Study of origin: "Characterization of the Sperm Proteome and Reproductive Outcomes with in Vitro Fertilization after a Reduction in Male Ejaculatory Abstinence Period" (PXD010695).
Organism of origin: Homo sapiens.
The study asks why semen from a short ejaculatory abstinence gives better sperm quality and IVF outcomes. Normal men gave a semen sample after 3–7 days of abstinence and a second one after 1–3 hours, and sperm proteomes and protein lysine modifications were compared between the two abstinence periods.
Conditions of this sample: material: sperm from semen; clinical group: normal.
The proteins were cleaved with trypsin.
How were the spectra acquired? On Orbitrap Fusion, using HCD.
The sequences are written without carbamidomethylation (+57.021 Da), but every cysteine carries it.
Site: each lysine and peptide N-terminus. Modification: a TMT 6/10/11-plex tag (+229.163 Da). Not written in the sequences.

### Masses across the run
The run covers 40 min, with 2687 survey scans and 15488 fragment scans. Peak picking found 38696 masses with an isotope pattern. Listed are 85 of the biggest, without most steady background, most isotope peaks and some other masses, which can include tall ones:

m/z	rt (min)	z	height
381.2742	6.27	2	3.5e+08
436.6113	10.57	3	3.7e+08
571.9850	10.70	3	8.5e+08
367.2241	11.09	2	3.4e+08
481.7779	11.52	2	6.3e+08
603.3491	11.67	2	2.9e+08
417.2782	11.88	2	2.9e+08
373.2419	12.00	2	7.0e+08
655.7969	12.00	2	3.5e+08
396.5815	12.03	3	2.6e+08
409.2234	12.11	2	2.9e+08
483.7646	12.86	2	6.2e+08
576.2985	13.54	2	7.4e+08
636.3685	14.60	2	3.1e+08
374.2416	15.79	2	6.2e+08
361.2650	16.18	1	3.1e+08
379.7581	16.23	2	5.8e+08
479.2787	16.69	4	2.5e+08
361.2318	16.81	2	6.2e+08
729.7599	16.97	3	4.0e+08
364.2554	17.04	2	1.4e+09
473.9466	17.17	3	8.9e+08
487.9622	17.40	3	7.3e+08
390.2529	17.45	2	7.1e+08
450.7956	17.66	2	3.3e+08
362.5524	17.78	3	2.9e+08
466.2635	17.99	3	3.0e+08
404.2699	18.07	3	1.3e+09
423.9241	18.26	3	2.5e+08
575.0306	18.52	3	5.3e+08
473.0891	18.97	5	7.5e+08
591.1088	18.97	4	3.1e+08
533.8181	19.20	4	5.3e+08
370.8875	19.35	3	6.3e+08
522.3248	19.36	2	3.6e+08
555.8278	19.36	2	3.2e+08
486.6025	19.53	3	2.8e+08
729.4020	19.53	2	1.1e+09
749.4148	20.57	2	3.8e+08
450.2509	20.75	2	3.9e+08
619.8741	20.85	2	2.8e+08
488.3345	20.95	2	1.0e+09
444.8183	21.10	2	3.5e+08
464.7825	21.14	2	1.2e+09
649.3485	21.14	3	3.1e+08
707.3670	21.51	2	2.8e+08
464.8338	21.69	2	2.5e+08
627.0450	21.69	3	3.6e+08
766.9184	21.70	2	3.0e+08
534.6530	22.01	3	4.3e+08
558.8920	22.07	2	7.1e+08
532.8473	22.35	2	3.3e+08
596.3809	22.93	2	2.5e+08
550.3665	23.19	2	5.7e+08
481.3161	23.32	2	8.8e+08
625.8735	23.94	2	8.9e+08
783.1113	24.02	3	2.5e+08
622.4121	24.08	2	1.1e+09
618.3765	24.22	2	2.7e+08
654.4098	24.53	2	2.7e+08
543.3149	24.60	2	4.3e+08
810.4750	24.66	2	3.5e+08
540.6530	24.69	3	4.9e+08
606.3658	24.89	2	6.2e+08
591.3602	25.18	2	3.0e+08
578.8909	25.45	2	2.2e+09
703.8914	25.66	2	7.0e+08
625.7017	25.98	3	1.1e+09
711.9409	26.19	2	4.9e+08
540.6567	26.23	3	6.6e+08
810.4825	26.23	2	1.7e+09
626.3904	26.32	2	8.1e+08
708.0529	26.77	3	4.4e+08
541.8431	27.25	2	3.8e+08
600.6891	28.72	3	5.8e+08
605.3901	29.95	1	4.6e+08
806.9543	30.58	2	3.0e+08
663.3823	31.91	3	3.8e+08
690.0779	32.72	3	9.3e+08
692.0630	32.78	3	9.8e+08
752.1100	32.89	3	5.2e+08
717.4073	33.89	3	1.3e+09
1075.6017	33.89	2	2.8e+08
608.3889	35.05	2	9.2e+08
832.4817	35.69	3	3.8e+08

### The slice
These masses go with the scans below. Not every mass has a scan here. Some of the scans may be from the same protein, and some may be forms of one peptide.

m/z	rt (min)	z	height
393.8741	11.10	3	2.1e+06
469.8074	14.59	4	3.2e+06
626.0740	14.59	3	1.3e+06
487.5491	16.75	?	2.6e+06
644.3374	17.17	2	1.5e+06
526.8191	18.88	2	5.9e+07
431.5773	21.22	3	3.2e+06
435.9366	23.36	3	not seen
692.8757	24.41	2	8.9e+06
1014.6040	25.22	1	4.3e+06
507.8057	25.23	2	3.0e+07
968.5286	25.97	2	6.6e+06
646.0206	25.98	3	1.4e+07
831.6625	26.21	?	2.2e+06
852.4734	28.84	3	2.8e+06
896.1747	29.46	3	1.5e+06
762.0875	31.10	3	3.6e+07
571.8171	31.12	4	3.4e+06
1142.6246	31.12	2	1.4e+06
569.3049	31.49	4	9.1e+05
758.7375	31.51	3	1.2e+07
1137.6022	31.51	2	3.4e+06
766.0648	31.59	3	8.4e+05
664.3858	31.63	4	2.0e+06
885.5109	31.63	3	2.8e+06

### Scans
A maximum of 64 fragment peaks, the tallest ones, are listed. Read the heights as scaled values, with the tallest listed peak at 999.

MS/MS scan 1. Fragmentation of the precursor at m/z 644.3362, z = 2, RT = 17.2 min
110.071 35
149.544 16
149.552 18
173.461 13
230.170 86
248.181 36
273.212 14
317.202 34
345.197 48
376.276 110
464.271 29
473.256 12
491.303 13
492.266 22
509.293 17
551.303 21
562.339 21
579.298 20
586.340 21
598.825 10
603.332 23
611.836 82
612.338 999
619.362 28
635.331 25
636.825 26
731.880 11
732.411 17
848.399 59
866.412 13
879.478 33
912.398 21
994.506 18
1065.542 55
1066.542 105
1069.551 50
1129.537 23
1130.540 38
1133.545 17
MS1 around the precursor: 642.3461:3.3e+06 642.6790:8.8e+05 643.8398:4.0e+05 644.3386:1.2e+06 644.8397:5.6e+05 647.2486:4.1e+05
Annotated peaks: y1 +K at 376.276, y2 +D at 491.303, y3 +A at 562.339, b1 +D at 345.197, b2 +F at 492.266, b3 +S at 579.298, b6 +M(+15.99)AD at 912.398, y5-CH4SO at 732.411, y6-CH4SO at 879.478, b6-CH4SO at 848.399, a1 at 317.202, a2 at 464.271, a3 at 551.303, precursor-CH4SO++ at 612.338, precursor-H2O++ at 635.331, intact tag at 230.170
Rank 1: DFSM(+15.99)ADK, 0.99
From: Coatomer subunit beta' (COPB2, P35606)

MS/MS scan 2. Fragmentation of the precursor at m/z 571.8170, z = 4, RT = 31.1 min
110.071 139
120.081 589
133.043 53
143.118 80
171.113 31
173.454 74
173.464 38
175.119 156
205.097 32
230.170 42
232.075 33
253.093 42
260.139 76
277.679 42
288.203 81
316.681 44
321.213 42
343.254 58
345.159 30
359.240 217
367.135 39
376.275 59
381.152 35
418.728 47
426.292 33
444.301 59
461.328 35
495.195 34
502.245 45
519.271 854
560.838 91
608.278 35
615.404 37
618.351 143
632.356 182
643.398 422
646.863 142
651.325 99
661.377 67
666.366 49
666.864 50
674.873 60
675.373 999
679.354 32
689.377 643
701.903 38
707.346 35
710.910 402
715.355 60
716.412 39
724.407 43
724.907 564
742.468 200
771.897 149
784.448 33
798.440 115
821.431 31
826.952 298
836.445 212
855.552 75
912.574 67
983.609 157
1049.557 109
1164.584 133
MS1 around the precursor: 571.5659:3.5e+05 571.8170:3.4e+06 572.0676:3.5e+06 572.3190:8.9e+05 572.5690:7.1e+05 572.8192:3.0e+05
Annotated peaks: y1 +R at 175.119, y2 +L at 288.203, y3 +A at 359.240, y4 +C at 519.271, y4++ at 260.139, y5 +L at 632.356, y5++ at 316.681, y6 +G at 689.377, y7 +F at 836.445, y7++ at 418.728, y10 +GGV at 1049.557, y11 +D at 1164.584, y12++ +H at 651.325, y14++ +GA at 715.355, y15++ +L at 771.897, y16++ +V at 821.431, b1 +I at 343.254, b2 +T at 444.301, b4 +QA at 643.398, b5 +V at 742.468, b6 +L at 855.552, b7 +G at 912.574, b8 +A at 983.609, b9++ +H at 560.838, b10++ +D at 618.351, b11++ +G at 646.863, b12++ +G at 675.373, b13++ +V at 724.907, b14++ +F at 798.440, b15++ +G at 826.952, y4-NH3 at 502.245, b2-H2O at 426.292, b12-H2O++ at 666.366, b12-NH3++ at 666.864, a4 at 615.404, internal AV-CO at 143.118, internal AV at 171.113, internal FG at 205.097, internal CA at 232.075, internal HD at 253.093, internal LCA at 345.159, internal HDGG at 367.135, internal GAHD at 381.152, immonium H at 110.071, immonium F at 120.081, immonium C(cam) at 133.043, intact tag at 230.170
Rank 1: ITQAVLGAHDGGVFGLCALR, 0.99
From: Echinoderm microtubule-associated protein-like 2 (EML2, O95834)

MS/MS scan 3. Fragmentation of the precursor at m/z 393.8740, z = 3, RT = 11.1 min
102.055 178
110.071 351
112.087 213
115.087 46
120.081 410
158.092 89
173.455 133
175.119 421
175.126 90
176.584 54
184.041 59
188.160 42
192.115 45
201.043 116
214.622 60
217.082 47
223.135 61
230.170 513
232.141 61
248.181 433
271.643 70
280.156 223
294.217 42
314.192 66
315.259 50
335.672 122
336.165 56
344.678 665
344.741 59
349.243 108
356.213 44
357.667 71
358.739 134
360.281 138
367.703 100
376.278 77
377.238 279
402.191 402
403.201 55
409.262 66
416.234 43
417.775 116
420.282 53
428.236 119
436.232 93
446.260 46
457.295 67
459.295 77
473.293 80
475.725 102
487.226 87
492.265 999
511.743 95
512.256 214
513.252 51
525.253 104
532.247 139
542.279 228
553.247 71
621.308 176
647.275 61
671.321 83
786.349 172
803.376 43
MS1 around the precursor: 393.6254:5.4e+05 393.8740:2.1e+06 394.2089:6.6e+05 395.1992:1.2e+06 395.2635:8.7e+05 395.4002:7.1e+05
Annotated peaks: -
Rank 1: no peptide assigned

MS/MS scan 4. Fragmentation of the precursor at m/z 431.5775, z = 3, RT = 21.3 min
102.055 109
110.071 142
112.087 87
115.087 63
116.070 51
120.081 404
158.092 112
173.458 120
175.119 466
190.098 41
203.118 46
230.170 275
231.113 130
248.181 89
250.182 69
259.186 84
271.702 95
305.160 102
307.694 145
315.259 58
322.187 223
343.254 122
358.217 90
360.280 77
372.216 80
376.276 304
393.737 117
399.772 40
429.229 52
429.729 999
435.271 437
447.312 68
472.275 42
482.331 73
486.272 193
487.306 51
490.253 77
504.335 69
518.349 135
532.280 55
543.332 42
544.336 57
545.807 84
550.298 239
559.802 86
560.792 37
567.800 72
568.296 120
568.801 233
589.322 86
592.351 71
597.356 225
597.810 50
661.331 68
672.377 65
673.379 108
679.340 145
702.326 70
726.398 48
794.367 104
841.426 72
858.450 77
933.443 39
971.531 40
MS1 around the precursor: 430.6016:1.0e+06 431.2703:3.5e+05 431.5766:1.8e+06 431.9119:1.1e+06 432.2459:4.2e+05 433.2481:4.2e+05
Annotated peaks: y1 +R at 175.119, y2 +F at 322.187, y3 +L at 435.271, y4 +D at 550.298, y5 +E at 679.340, y6 +D at 794.367, b1 +L at 343.254, b2++ +R at 250.182, b3++ +D at 307.694, b4++ +E at 372.216, b5 +D at 858.450, b5++ at 429.729, b6 +L at 971.531, b6++ at 486.272, b7++ +F at 559.802, y1-NH3 at 158.092, y2-NH3 at 305.160, y5-H2O at 661.331, y7-NH3 at 933.443, b2-NH3 at 482.331, b3-NH3 at 597.356, b4-NH3 at 726.398, b5-NH3 at 841.426, a1 at 315.259, immonium E at 102.055, immonium R-NH3 at 112.087, immonium F at 120.081, intact tag at 230.170
Rank 1: LRDEDLFR, 0.99
From: Testis-expressed protein 30 (TEX30, Q5JUR7)

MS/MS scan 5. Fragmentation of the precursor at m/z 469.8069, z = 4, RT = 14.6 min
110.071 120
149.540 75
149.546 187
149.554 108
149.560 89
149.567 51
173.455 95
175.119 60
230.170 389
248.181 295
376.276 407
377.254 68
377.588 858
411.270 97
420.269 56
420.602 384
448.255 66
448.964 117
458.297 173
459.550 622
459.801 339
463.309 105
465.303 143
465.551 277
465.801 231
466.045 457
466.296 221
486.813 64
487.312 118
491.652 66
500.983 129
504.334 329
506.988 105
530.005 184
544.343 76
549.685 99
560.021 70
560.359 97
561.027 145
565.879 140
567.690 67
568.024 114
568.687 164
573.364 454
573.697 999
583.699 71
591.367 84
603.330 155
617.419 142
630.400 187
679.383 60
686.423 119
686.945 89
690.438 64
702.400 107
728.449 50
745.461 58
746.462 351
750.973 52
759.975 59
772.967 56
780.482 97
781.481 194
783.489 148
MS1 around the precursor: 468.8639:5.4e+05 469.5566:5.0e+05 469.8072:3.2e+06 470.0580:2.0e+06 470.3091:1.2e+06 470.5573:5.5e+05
Annotated peaks: y1 +K at 376.276, y2 +Q at 504.334, y3 +L at 617.419, y4 +E at 746.462, b4++ at 565.879, b4+++ at 377.588, b5++ +E at 630.400, b5+++ at 420.602, b6++ +L at 686.945, b6+++ at 458.297, b7++ +Q at 750.973, b7+++ at 500.983, y2-NH3 at 487.312, y4-H2O at 728.449, precursor-H2O++++ at 465.303, precursor-NH3++++ at 465.551, intact tag at 230.170, precursor-NH3++++ iso1 at 465.801
Rank 1: KKADELQK, 0.95
From: Nucleobindin-2 (NUCB2, P80303)

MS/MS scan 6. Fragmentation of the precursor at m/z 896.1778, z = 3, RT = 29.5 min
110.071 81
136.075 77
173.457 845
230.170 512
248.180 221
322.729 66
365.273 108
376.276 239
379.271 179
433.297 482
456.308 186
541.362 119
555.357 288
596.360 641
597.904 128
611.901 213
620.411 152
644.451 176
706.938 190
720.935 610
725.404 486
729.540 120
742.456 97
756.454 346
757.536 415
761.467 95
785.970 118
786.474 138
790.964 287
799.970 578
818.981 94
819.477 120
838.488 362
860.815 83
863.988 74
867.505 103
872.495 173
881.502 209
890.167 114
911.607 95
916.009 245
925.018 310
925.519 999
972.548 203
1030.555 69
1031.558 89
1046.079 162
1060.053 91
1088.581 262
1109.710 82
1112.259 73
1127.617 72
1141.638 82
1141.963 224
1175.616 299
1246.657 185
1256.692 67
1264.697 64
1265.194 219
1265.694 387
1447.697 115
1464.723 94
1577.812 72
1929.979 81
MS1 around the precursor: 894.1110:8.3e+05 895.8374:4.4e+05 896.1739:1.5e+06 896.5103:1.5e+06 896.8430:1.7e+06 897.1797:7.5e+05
Annotated peaks: y1 +K at 376.276, y2 +G at 433.297, y3 +Y at 596.360, y4 +E at 725.404, y5 +L at 838.488, y6 +S at 925.519, y7 +Y at 1088.581, y8 +S at 1175.616, y9 +A at 1246.657, y10 +W(+31.99) at 1464.723, y11 +L at 1577.812, y15 at 1929.979, b2 +GK at 644.451, b2++ at 322.729, b3 +L at 757.536, b3++ at 379.271, b5 +PG at 911.607, b5++ at 456.308, b7 +PT at 1109.710, b7++ at 555.357, b8++ +L at 611.901, b9++ +W(+31.99) at 720.935, b10++ +A at 756.454, b11++ +S at 799.970, b12++ +Y at 881.502, b13++ +S at 925.018, b15++ +LE at 1046.079, b16++ +Y at 1127.617, y10-NH3 at 1447.697, b11-H2O++ at 790.964, b12-H2O++ at 872.495, b13-H2O++ at 916.009, b14-H2O++ at 972.548, a3 at 729.540, precursor-H2O+++ at 890.167, immonium Y at 136.075, intact tag at 230.170
Rank 1: GKLPGPTLW(+31.99)ASYSLEYGK, 0.90
From: Adenine phosphoribosyltransferase (APRT, P07741)

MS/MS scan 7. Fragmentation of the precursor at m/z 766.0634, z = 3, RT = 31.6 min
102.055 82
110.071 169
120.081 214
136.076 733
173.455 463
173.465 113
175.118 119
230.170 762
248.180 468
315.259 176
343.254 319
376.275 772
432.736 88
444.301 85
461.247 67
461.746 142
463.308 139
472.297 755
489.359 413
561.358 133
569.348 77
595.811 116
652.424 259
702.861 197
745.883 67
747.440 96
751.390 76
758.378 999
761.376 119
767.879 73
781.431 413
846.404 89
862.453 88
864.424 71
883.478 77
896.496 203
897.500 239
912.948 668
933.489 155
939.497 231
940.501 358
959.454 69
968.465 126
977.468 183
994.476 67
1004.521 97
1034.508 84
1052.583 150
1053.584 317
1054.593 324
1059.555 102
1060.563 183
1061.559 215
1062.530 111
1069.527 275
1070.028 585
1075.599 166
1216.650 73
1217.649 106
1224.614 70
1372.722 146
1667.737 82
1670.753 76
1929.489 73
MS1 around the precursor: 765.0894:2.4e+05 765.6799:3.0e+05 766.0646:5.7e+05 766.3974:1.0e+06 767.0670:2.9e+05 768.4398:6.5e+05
Annotated peaks: -
Rank 1: no confident match

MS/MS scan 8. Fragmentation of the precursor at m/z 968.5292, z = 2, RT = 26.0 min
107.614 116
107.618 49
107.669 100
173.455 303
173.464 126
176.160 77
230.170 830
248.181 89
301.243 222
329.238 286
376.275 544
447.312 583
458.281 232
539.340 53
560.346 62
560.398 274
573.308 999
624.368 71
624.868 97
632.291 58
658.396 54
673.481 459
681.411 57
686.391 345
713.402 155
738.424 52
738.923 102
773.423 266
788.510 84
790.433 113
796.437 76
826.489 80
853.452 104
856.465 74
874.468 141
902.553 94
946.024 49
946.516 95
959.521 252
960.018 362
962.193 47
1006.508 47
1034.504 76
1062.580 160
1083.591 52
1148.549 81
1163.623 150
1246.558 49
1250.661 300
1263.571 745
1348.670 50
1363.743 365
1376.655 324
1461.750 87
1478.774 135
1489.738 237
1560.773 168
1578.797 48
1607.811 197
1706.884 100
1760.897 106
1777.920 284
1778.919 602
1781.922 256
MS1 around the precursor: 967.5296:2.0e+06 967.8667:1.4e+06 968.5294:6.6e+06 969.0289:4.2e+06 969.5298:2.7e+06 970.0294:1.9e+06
Annotated peaks: y1 +K at 376.275, y2 +A at 447.312, y3 +I at 560.398, y4 +L at 673.481, y5 +D at 788.510, y6 +N at 902.553, y7 +C at 1062.580, y8 +T at 1163.623, y9 +S at 1250.661, y10 +L at 1363.743, y11 +D at 1478.774, y12 +E at 1607.811, b1 +V at 329.238, b2 +E at 458.281, b3 +D at 573.308, b4 +L at 686.391, b5 +S at 773.423, b6 +T at 874.468, b7 +C at 1034.504, b8 +N at 1148.549, b9 +D at 1263.571, b10 +L at 1376.655, b11 +I at 1489.738, b12 +A at 1560.773, y11-NH3 at 1461.750, b6-H2O at 856.465, a1 at 301.243, a4 at 658.396, a7 at 1006.508, precursor-H2O++ at 959.521, precursor-NH3++ at 960.018, intact tag at 230.170
Rank 1: VEDLSTCNDLIAK, 0.99
From: Oxysterol-binding protein 1 (OSBP, P22059)

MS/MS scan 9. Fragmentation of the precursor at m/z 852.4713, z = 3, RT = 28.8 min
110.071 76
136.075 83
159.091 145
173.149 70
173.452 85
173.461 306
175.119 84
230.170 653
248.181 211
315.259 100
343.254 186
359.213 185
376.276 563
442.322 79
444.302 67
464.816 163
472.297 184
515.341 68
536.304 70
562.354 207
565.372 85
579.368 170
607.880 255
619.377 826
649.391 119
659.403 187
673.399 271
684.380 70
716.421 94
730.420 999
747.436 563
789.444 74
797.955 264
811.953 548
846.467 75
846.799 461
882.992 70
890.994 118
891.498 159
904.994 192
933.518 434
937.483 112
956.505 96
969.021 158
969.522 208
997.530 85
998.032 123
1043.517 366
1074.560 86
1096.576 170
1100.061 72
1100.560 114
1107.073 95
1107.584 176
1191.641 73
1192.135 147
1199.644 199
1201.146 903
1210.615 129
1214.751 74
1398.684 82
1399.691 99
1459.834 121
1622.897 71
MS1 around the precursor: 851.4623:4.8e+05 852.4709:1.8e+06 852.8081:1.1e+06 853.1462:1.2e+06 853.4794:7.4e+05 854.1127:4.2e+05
Annotated peaks: y1 +K at 376.276, y2 +W at 562.354, y3 +G at 619.377, y4 +Q at 747.436, y5 +W at 933.518, y6 +Y at 1096.576, y7 +N at 1210.615, y9 +GM at 1398.684, y14++ at 1107.073, b1 +I at 343.254, b2 +V at 442.322, b4++ +KE at 464.816, b5++ +T at 515.341, b6++ +Q at 579.368, b7 +G at 1214.751, b7++ at 607.880, b8++ +M at 673.399, b9 +N at 1459.834, b9++ at 730.420, b10 +Y at 1622.897, b10++ at 811.953, b11++ +W at 904.994, b12++ +Q at 969.021, b13++ +G at 997.530, a1 at 315.259, precursor-H2O+++ at 846.467, precursor-NH3+++ at 846.799, immonium Y at 136.075, immonium W at 159.091, intact tag at 230.170, b12++ iso1 at 969.522, b13++ iso1 at 998.032, y14++ iso1 at 1107.584, y9 iso1 at 1399.691
Rank 1: IVKETQGMNYWQGWK, 0.99
From: Lysozyme-like protein 1 (LYZL1, Q6UWQ5) (or a close relative)

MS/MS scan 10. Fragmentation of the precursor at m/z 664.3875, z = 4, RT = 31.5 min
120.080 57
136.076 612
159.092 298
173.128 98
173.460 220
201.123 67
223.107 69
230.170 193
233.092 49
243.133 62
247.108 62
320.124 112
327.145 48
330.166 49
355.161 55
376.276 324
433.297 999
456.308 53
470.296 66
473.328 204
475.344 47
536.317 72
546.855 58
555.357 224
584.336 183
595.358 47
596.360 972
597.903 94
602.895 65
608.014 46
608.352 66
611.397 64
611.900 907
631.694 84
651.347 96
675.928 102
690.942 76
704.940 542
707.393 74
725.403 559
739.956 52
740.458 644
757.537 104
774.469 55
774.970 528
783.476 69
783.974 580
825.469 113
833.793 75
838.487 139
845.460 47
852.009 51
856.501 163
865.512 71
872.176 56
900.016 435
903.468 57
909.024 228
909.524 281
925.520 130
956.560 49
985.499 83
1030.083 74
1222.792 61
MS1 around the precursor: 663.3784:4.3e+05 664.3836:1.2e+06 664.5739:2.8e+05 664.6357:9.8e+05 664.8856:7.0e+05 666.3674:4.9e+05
Against scan 6, this peptide measures about 31.99 Da lighter. Shared peaks include that scan's b7++, b8++, y1, y2, y3, y4, y5 and y6. Shifted by that mass, divided by the ion's charge: scan 6's b9++ to 704.940, b10++ to 740.458, b11++ to 783.974, b12++ to 865.512, b13++ to 909.024.
Annotated peaks: y1 +K at 376.276, y2 +G at 433.297, y3 +Y at 596.360, y4 +E at 725.403, y5 +L at 838.487, y6 +S at 925.520, b3 +GKL at 757.537, b5++ +PG at 456.308, b7++ +PT at 555.357, b8 +L at 1222.792, b8++ at 611.900, b9++ +W at 704.940, b10++ +A at 740.458, b11++ +S at 783.974, b12++ +Y at 865.512, b13++ +S at 909.024, b15++ +LE at 1030.083, y4-H2O at 707.393, b8-H2O++ at 602.895, b11-H2O++ at 774.970, b12-H2O++ at 856.501, b13-H2O++ at 900.016, b14-H2O++ at 956.560, internal SL-CO at 173.128, internal SL at 201.123, internal LE at 243.133, internal SLE at 330.166, immonium Y at 136.076, immonium W at 159.092, intact tag at 230.170, b13++ iso1 at 909.524
Rank 1: GKLPGPTLWASYSLEYGK, 0.99
From: Adenine phosphoribosyltransferase (APRT, P07741)

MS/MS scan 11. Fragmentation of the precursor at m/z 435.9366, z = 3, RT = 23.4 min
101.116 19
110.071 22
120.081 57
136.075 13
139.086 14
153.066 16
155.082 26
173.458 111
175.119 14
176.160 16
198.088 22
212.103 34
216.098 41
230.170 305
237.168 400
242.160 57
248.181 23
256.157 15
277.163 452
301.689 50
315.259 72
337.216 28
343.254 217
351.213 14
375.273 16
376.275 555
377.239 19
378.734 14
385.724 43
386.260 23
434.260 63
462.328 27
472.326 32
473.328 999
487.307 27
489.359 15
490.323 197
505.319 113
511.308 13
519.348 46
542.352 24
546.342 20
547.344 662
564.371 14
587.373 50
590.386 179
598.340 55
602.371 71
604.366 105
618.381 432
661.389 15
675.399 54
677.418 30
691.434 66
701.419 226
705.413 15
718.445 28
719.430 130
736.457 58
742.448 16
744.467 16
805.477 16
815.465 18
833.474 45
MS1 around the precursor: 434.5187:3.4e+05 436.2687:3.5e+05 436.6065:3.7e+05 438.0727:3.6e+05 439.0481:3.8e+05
Annotated peaks: y1 +K at 376.275, y2 +P at 473.328, y2++ at 237.168, y3 +N at 587.373, b1 +L at 343.254, b2 +F at 490.323, b3 +G at 547.344, b4 +A at 618.381, b5 +T at 719.430, b6 +N at 833.474, b5-H2O at 701.419, b6-H2O at 815.465, a1 at 315.259, a2 at 462.328, a3 at 519.348, a4 at 590.386, a5 at 691.434, a6 at 805.477, internal TN-H2O at 198.088, internal NP at 212.103, internal TN at 216.098, immonium F at 120.081, intact tag at 230.170
Rank 1: LFGATNPK, 0.99
From: N-alpha-acetyltransferase 15, NatA auxiliary subunit (NAA15, Q9BXJ9)

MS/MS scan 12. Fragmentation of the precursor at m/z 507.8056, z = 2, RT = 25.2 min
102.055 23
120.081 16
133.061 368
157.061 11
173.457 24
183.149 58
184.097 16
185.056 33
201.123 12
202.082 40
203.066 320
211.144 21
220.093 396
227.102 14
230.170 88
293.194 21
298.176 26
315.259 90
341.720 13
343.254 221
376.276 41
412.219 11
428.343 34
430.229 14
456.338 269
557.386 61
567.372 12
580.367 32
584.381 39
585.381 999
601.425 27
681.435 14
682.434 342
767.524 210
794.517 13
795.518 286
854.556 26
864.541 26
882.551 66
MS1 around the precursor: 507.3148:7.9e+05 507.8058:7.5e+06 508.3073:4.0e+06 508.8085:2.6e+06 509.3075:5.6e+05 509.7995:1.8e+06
Annotated peaks: y1 +N at 133.061, y2 +S at 220.093, y4 +PI at 430.229, b1 +I at 343.254, b2 +I at 456.338, b3 +E at 585.381, b4 +P at 682.434, b5 +I at 795.518, b6 +S at 882.551, y2-H2O at 202.082, y2-NH3 at 203.066, y4-H2O at 412.219, b3-H2O at 567.372, b6-H2O at 864.541, a1 at 315.259, a2 at 428.343, a3 at 557.386, a5 at 767.524, a6 at 854.556, internal PI-CO at 183.149, internal IS at 201.123, internal PI at 211.144, internal EP at 227.102, internal PIS at 298.176, immonium E at 102.055, intact tag at 230.170
Rank 1: IIEPISN, 0.99
From: Epididymal secretory protein E3-alpha (EDDM3A, Q14507)

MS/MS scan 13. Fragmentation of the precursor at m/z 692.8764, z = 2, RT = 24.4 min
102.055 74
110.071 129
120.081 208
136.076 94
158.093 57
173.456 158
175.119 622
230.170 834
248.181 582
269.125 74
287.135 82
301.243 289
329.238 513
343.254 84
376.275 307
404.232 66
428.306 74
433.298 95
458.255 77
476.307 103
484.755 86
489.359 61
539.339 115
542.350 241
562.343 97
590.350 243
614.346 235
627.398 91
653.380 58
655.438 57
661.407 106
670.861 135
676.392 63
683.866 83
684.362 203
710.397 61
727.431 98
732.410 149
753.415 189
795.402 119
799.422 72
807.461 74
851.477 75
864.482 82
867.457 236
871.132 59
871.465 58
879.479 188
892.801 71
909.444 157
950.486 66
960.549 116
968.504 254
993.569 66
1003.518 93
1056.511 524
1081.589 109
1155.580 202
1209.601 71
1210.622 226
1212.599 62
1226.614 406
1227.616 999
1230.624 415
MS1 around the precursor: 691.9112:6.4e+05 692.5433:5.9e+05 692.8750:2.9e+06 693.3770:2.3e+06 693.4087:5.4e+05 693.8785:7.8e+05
Annotated peaks: y1 +R at 175.119, y6 at 795.402, y7 +N at 909.444, y8 +F at 1056.511, b1 +V at 329.238, b2 +F at 476.307, b3 +N at 590.350, b4 +Y at 753.415, b5 +N at 867.457, b6 +T at 968.504, b7 +L at 1081.589, b8 +E at 1210.622, y1-NH3 at 158.093, y2-NH3 at 287.135, b6-H2O at 950.486, a1 at 301.243, precursor-H2O++ at 683.866, precursor-NH3++ at 684.362, immonium E at 102.055, immonium F at 120.081, immonium Y at 136.076, intact tag at 230.170
Rank 1: VFNYNTLER, 0.99
From: Coatomer subunit beta' (COPB2, P35606)

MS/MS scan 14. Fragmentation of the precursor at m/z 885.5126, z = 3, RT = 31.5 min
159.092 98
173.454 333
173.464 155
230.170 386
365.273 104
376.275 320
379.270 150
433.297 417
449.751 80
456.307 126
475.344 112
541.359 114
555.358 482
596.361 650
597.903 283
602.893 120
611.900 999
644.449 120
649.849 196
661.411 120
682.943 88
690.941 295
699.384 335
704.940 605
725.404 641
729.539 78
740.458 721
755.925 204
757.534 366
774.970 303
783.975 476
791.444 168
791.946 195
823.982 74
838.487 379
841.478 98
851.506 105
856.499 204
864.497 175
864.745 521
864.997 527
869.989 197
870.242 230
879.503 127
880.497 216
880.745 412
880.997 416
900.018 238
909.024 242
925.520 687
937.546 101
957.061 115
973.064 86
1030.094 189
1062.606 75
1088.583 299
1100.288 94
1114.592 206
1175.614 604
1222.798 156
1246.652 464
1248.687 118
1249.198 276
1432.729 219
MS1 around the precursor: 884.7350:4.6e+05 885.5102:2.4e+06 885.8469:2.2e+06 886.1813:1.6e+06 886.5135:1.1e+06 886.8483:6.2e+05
Same neutral mass as scan 10, at another charge and at about the same time. The peaks in common include scan 10's b13++, b15++, y1, y2, y3, y4, y5 and y6.
Annotated peaks: y1 +K at 376.275, y2 +G at 433.297, y3 +Y at 596.361, y4 +E at 725.404, y5 +L at 838.487, y6 +S at 925.520, y7 +Y at 1088.583, y8 +S at 1175.614, y9 +A at 1246.652, y10 +W at 1432.729, b2 +GK at 644.449, b3 +L at 757.534, b3++ at 379.270, b5++ +PG at 456.307, b7++ +PT at 555.358, b8 +L at 1222.798, b8++ at 611.900, b9++ +W at 704.940, b10++ +A at 740.458, b11++ +S at 783.975, b13++ +YS at 909.024, b15++ +LE at 1030.094, b8-H2O++ at 602.893, b11-H2O++ at 774.970, b12-H2O++ at 856.499, b13-H2O++ at 900.018, a3 at 729.539, precursor-H2O+++ at 879.503, immonium W at 159.092, intact tag at 230.170
Rank 1: GKLPGPTLWASYSLEYGK, 0.99
From: Adenine phosphoribosyltransferase (APRT, P07741)

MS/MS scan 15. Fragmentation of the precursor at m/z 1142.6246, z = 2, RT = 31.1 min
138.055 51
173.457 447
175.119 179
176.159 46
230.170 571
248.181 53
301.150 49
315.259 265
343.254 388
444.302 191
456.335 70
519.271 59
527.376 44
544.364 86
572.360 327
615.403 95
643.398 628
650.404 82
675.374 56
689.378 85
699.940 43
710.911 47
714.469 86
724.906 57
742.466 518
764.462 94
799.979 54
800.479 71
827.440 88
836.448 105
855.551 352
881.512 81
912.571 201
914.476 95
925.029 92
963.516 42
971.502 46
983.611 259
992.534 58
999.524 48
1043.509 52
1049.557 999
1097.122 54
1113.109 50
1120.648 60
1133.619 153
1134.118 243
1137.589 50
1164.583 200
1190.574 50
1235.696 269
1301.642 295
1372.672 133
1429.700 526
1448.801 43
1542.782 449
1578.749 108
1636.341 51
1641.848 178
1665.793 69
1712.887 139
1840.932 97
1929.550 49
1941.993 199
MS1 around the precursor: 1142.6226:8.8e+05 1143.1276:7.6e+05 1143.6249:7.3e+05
The same neutral mass as scan 2, in a different charge state and at about the same time. The peaks in common include scan 2's b12++, b13++, y1, y4, y6, y7, y10 and y11.
Annotated peaks: y1 +R at 175.119, y4 +CAL at 519.271, y6 +GL at 689.378, y7 +F at 836.448, y9 +GV at 992.534, y10 +G at 1049.557, y11 +D at 1164.583, y12 +H at 1301.642, y13 +A at 1372.672, y14 +G at 1429.700, y15 +L at 1542.782, y16 +V at 1641.848, y17 +A at 1712.887, y18 +Q at 1840.932, y19 +T at 1941.993, y19++ at 971.502, b1 +I at 343.254, b2 +T at 444.302, b3 +Q at 572.360, b4 +A at 643.398, b5 +V at 742.466, b6 +L at 855.551, b7 +G at 912.571, b8 +A at 983.611, b10 +HD at 1235.696, b12++ +GG at 675.374, b13 +V at 1448.801, b13++ at 724.906, b17++ at 963.516, a1 at 315.259, a3 at 544.364, a4 at 615.403, a5 at 714.469, precursor-H2O++ at 1133.619, precursor-NH3++ at 1134.118, internal TQA at 301.150, intact tag at 230.170
Rank 1: ITQAVLGAHDGGVFGLCALR, 0.99
From: Echinoderm microtubule-associated protein-like 2 (EML2, O95834)

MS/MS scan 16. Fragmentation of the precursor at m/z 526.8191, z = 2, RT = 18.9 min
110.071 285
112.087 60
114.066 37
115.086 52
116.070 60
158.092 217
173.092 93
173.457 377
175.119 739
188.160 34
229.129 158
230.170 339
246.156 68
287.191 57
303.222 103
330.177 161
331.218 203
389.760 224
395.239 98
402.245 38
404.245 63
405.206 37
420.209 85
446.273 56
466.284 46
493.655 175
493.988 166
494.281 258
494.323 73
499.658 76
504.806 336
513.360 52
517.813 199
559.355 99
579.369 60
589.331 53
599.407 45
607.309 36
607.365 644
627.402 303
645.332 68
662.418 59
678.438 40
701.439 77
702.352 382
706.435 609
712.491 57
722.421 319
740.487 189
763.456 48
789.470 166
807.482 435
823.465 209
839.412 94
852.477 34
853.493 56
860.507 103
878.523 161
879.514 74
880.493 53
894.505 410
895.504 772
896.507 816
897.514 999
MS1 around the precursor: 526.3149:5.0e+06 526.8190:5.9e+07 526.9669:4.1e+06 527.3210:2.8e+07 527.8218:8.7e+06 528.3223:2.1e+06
Annotated peaks: y1 +R at 175.119, y2 +A at 246.156, y4 +VT at 446.273, y5 +L at 559.355, y6 +Y at 722.421, b1 +T at 331.218, b2 +Y at 494.281, b3 +L at 607.365, b4 +V at 706.435, b5 +T at 807.482, b6 +A at 878.523, y1-NH3 at 158.092, y2-NH3 at 229.129, y3-NH3 at 330.177, b5-H2O at 789.470, b6-H2O at 860.507, a1 at 303.222, a2 at 466.284, a3 at 579.369, a4 at 678.438, precursor-H2O++ at 517.813, immonium R-NH3 at 112.087, intact tag at 230.170
Rank 1: TYLVTAR, 0.99
From: Cytosolic 5'-nucleotidase 1B (NT5C1B, Q96P26) (or a close relative)
Apparently also in the isolation window: LIGNIHGNEVAGR (3+, m/z 526.97): y4 at 402.245, b3 at 513.360, b4 at 627.402, y6 at 645.332, y7 at 702.352, b5 at 740.487, y8 at 839.412

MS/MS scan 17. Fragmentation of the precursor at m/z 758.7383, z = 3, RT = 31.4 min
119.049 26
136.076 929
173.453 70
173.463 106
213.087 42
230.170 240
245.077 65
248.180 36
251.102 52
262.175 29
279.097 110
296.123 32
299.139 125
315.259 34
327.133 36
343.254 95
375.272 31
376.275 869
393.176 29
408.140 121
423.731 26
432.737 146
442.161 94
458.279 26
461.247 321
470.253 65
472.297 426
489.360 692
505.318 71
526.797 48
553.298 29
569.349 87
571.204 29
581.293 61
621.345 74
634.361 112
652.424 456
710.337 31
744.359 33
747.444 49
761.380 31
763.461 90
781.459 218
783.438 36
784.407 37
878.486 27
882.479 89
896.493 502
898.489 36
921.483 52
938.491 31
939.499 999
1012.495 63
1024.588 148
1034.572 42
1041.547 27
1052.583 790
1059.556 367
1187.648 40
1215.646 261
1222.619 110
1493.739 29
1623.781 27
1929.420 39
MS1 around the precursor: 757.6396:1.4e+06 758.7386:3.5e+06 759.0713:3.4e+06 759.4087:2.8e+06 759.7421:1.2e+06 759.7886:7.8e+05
Annotated peaks: y1 +K at 376.275, y2 +L at 489.360, y3 +Y at 652.424, y4 +E at 781.459, y5 +D at 896.493, y6 +Y at 1059.556, y7 +Y at 1222.619, b1 +I at 343.254, b2 +E at 472.297, b3 +P at 569.349, b6 +PDT at 882.479, b7 +G at 939.499, b8 +L at 1052.583, b9 +Y at 1215.646, b11 +YD at 1493.739, y4-H2O at 763.461, y5-H2O at 878.486, y6-H2O at 1041.547, b7-H2O at 921.483, b8-H2O at 1034.572, a1 at 315.259, a8 at 1024.588, a9 at 1187.648, internal PD at 213.087, internal DE at 245.077, internal YD-CO at 251.102, internal YD at 279.097, internal YY-CO at 299.139, internal YY at 327.133, internal YDE at 408.140, internal YYD at 442.161, internal YYDE at 571.204, internal PPDTGL at 581.293, immonium Y at 136.076, intact tag at 230.170
Rank 1: IEPPDTGLYYDEYLK, 0.99
From: Nucleobindin-2 (NUCB2, P80303)

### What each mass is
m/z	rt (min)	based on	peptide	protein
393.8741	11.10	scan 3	not assigned	-
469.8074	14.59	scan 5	KKADELQK	NUCB2
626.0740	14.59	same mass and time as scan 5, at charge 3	KKADELQK	NUCB2
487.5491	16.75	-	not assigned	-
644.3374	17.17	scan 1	DFSM(+15.99)ADK	COPB2
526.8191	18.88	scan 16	TYLVTAR	NT5C1B (or a close relative)
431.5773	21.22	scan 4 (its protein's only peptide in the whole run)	LRDEDLFR	TEX30 (rests on one peptide)
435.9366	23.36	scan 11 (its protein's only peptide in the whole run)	LFGATNPK	NAA15 (rests on one peptide)
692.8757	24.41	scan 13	VFNYNTLER	COPB2
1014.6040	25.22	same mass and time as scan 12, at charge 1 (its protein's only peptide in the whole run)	IIEPISN	EDDM3A (rests on one peptide)
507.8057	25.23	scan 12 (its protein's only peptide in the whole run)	IIEPISN	EDDM3A (rests on one peptide)
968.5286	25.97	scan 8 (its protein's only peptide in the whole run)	VEDLSTCNDLIAK	OSBP (rests on one peptide)
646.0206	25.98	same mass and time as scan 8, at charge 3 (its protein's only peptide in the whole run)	VEDLSTCNDLIAK	OSBP (rests on one peptide)
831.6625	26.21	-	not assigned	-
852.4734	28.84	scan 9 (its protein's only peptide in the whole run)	IVKETQGMNYWQGWK	LYZL1 (or a close relative) (rests on one peptide)
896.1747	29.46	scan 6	GKLPGPTLW(+31.99)ASYSLEYGK	APRT
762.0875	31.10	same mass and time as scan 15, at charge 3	ITQAVLGAHDGGVFGLCALR	EML2
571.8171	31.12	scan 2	ITQAVLGAHDGGVFGLCALR	EML2
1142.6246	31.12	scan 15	ITQAVLGAHDGGVFGLCALR	EML2
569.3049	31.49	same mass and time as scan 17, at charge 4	IEPPDTGLYYDEYLK	NUCB2
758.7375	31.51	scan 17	IEPPDTGLYYDEYLK	NUCB2
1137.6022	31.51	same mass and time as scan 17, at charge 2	IEPPDTGLYYDEYLK	NUCB2
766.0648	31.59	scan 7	not assigned	-
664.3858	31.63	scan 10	GKLPGPTLWASYSLEYGK	APRT
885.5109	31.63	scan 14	GKLPGPTLWASYSLEYGK	APRT

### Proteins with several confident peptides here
- Scans 1 and 13: 2 peptides of Coatomer subunit beta' (COPB2, P35606). These scans cover residues 83-91 and 602-608 of its 906 residues.
- Scans 5 and 17: 2 peptides of Nucleobindin-2 (NUCB2, P80303). These scans cover residues 45-59 and 363-370 of its 420 residues.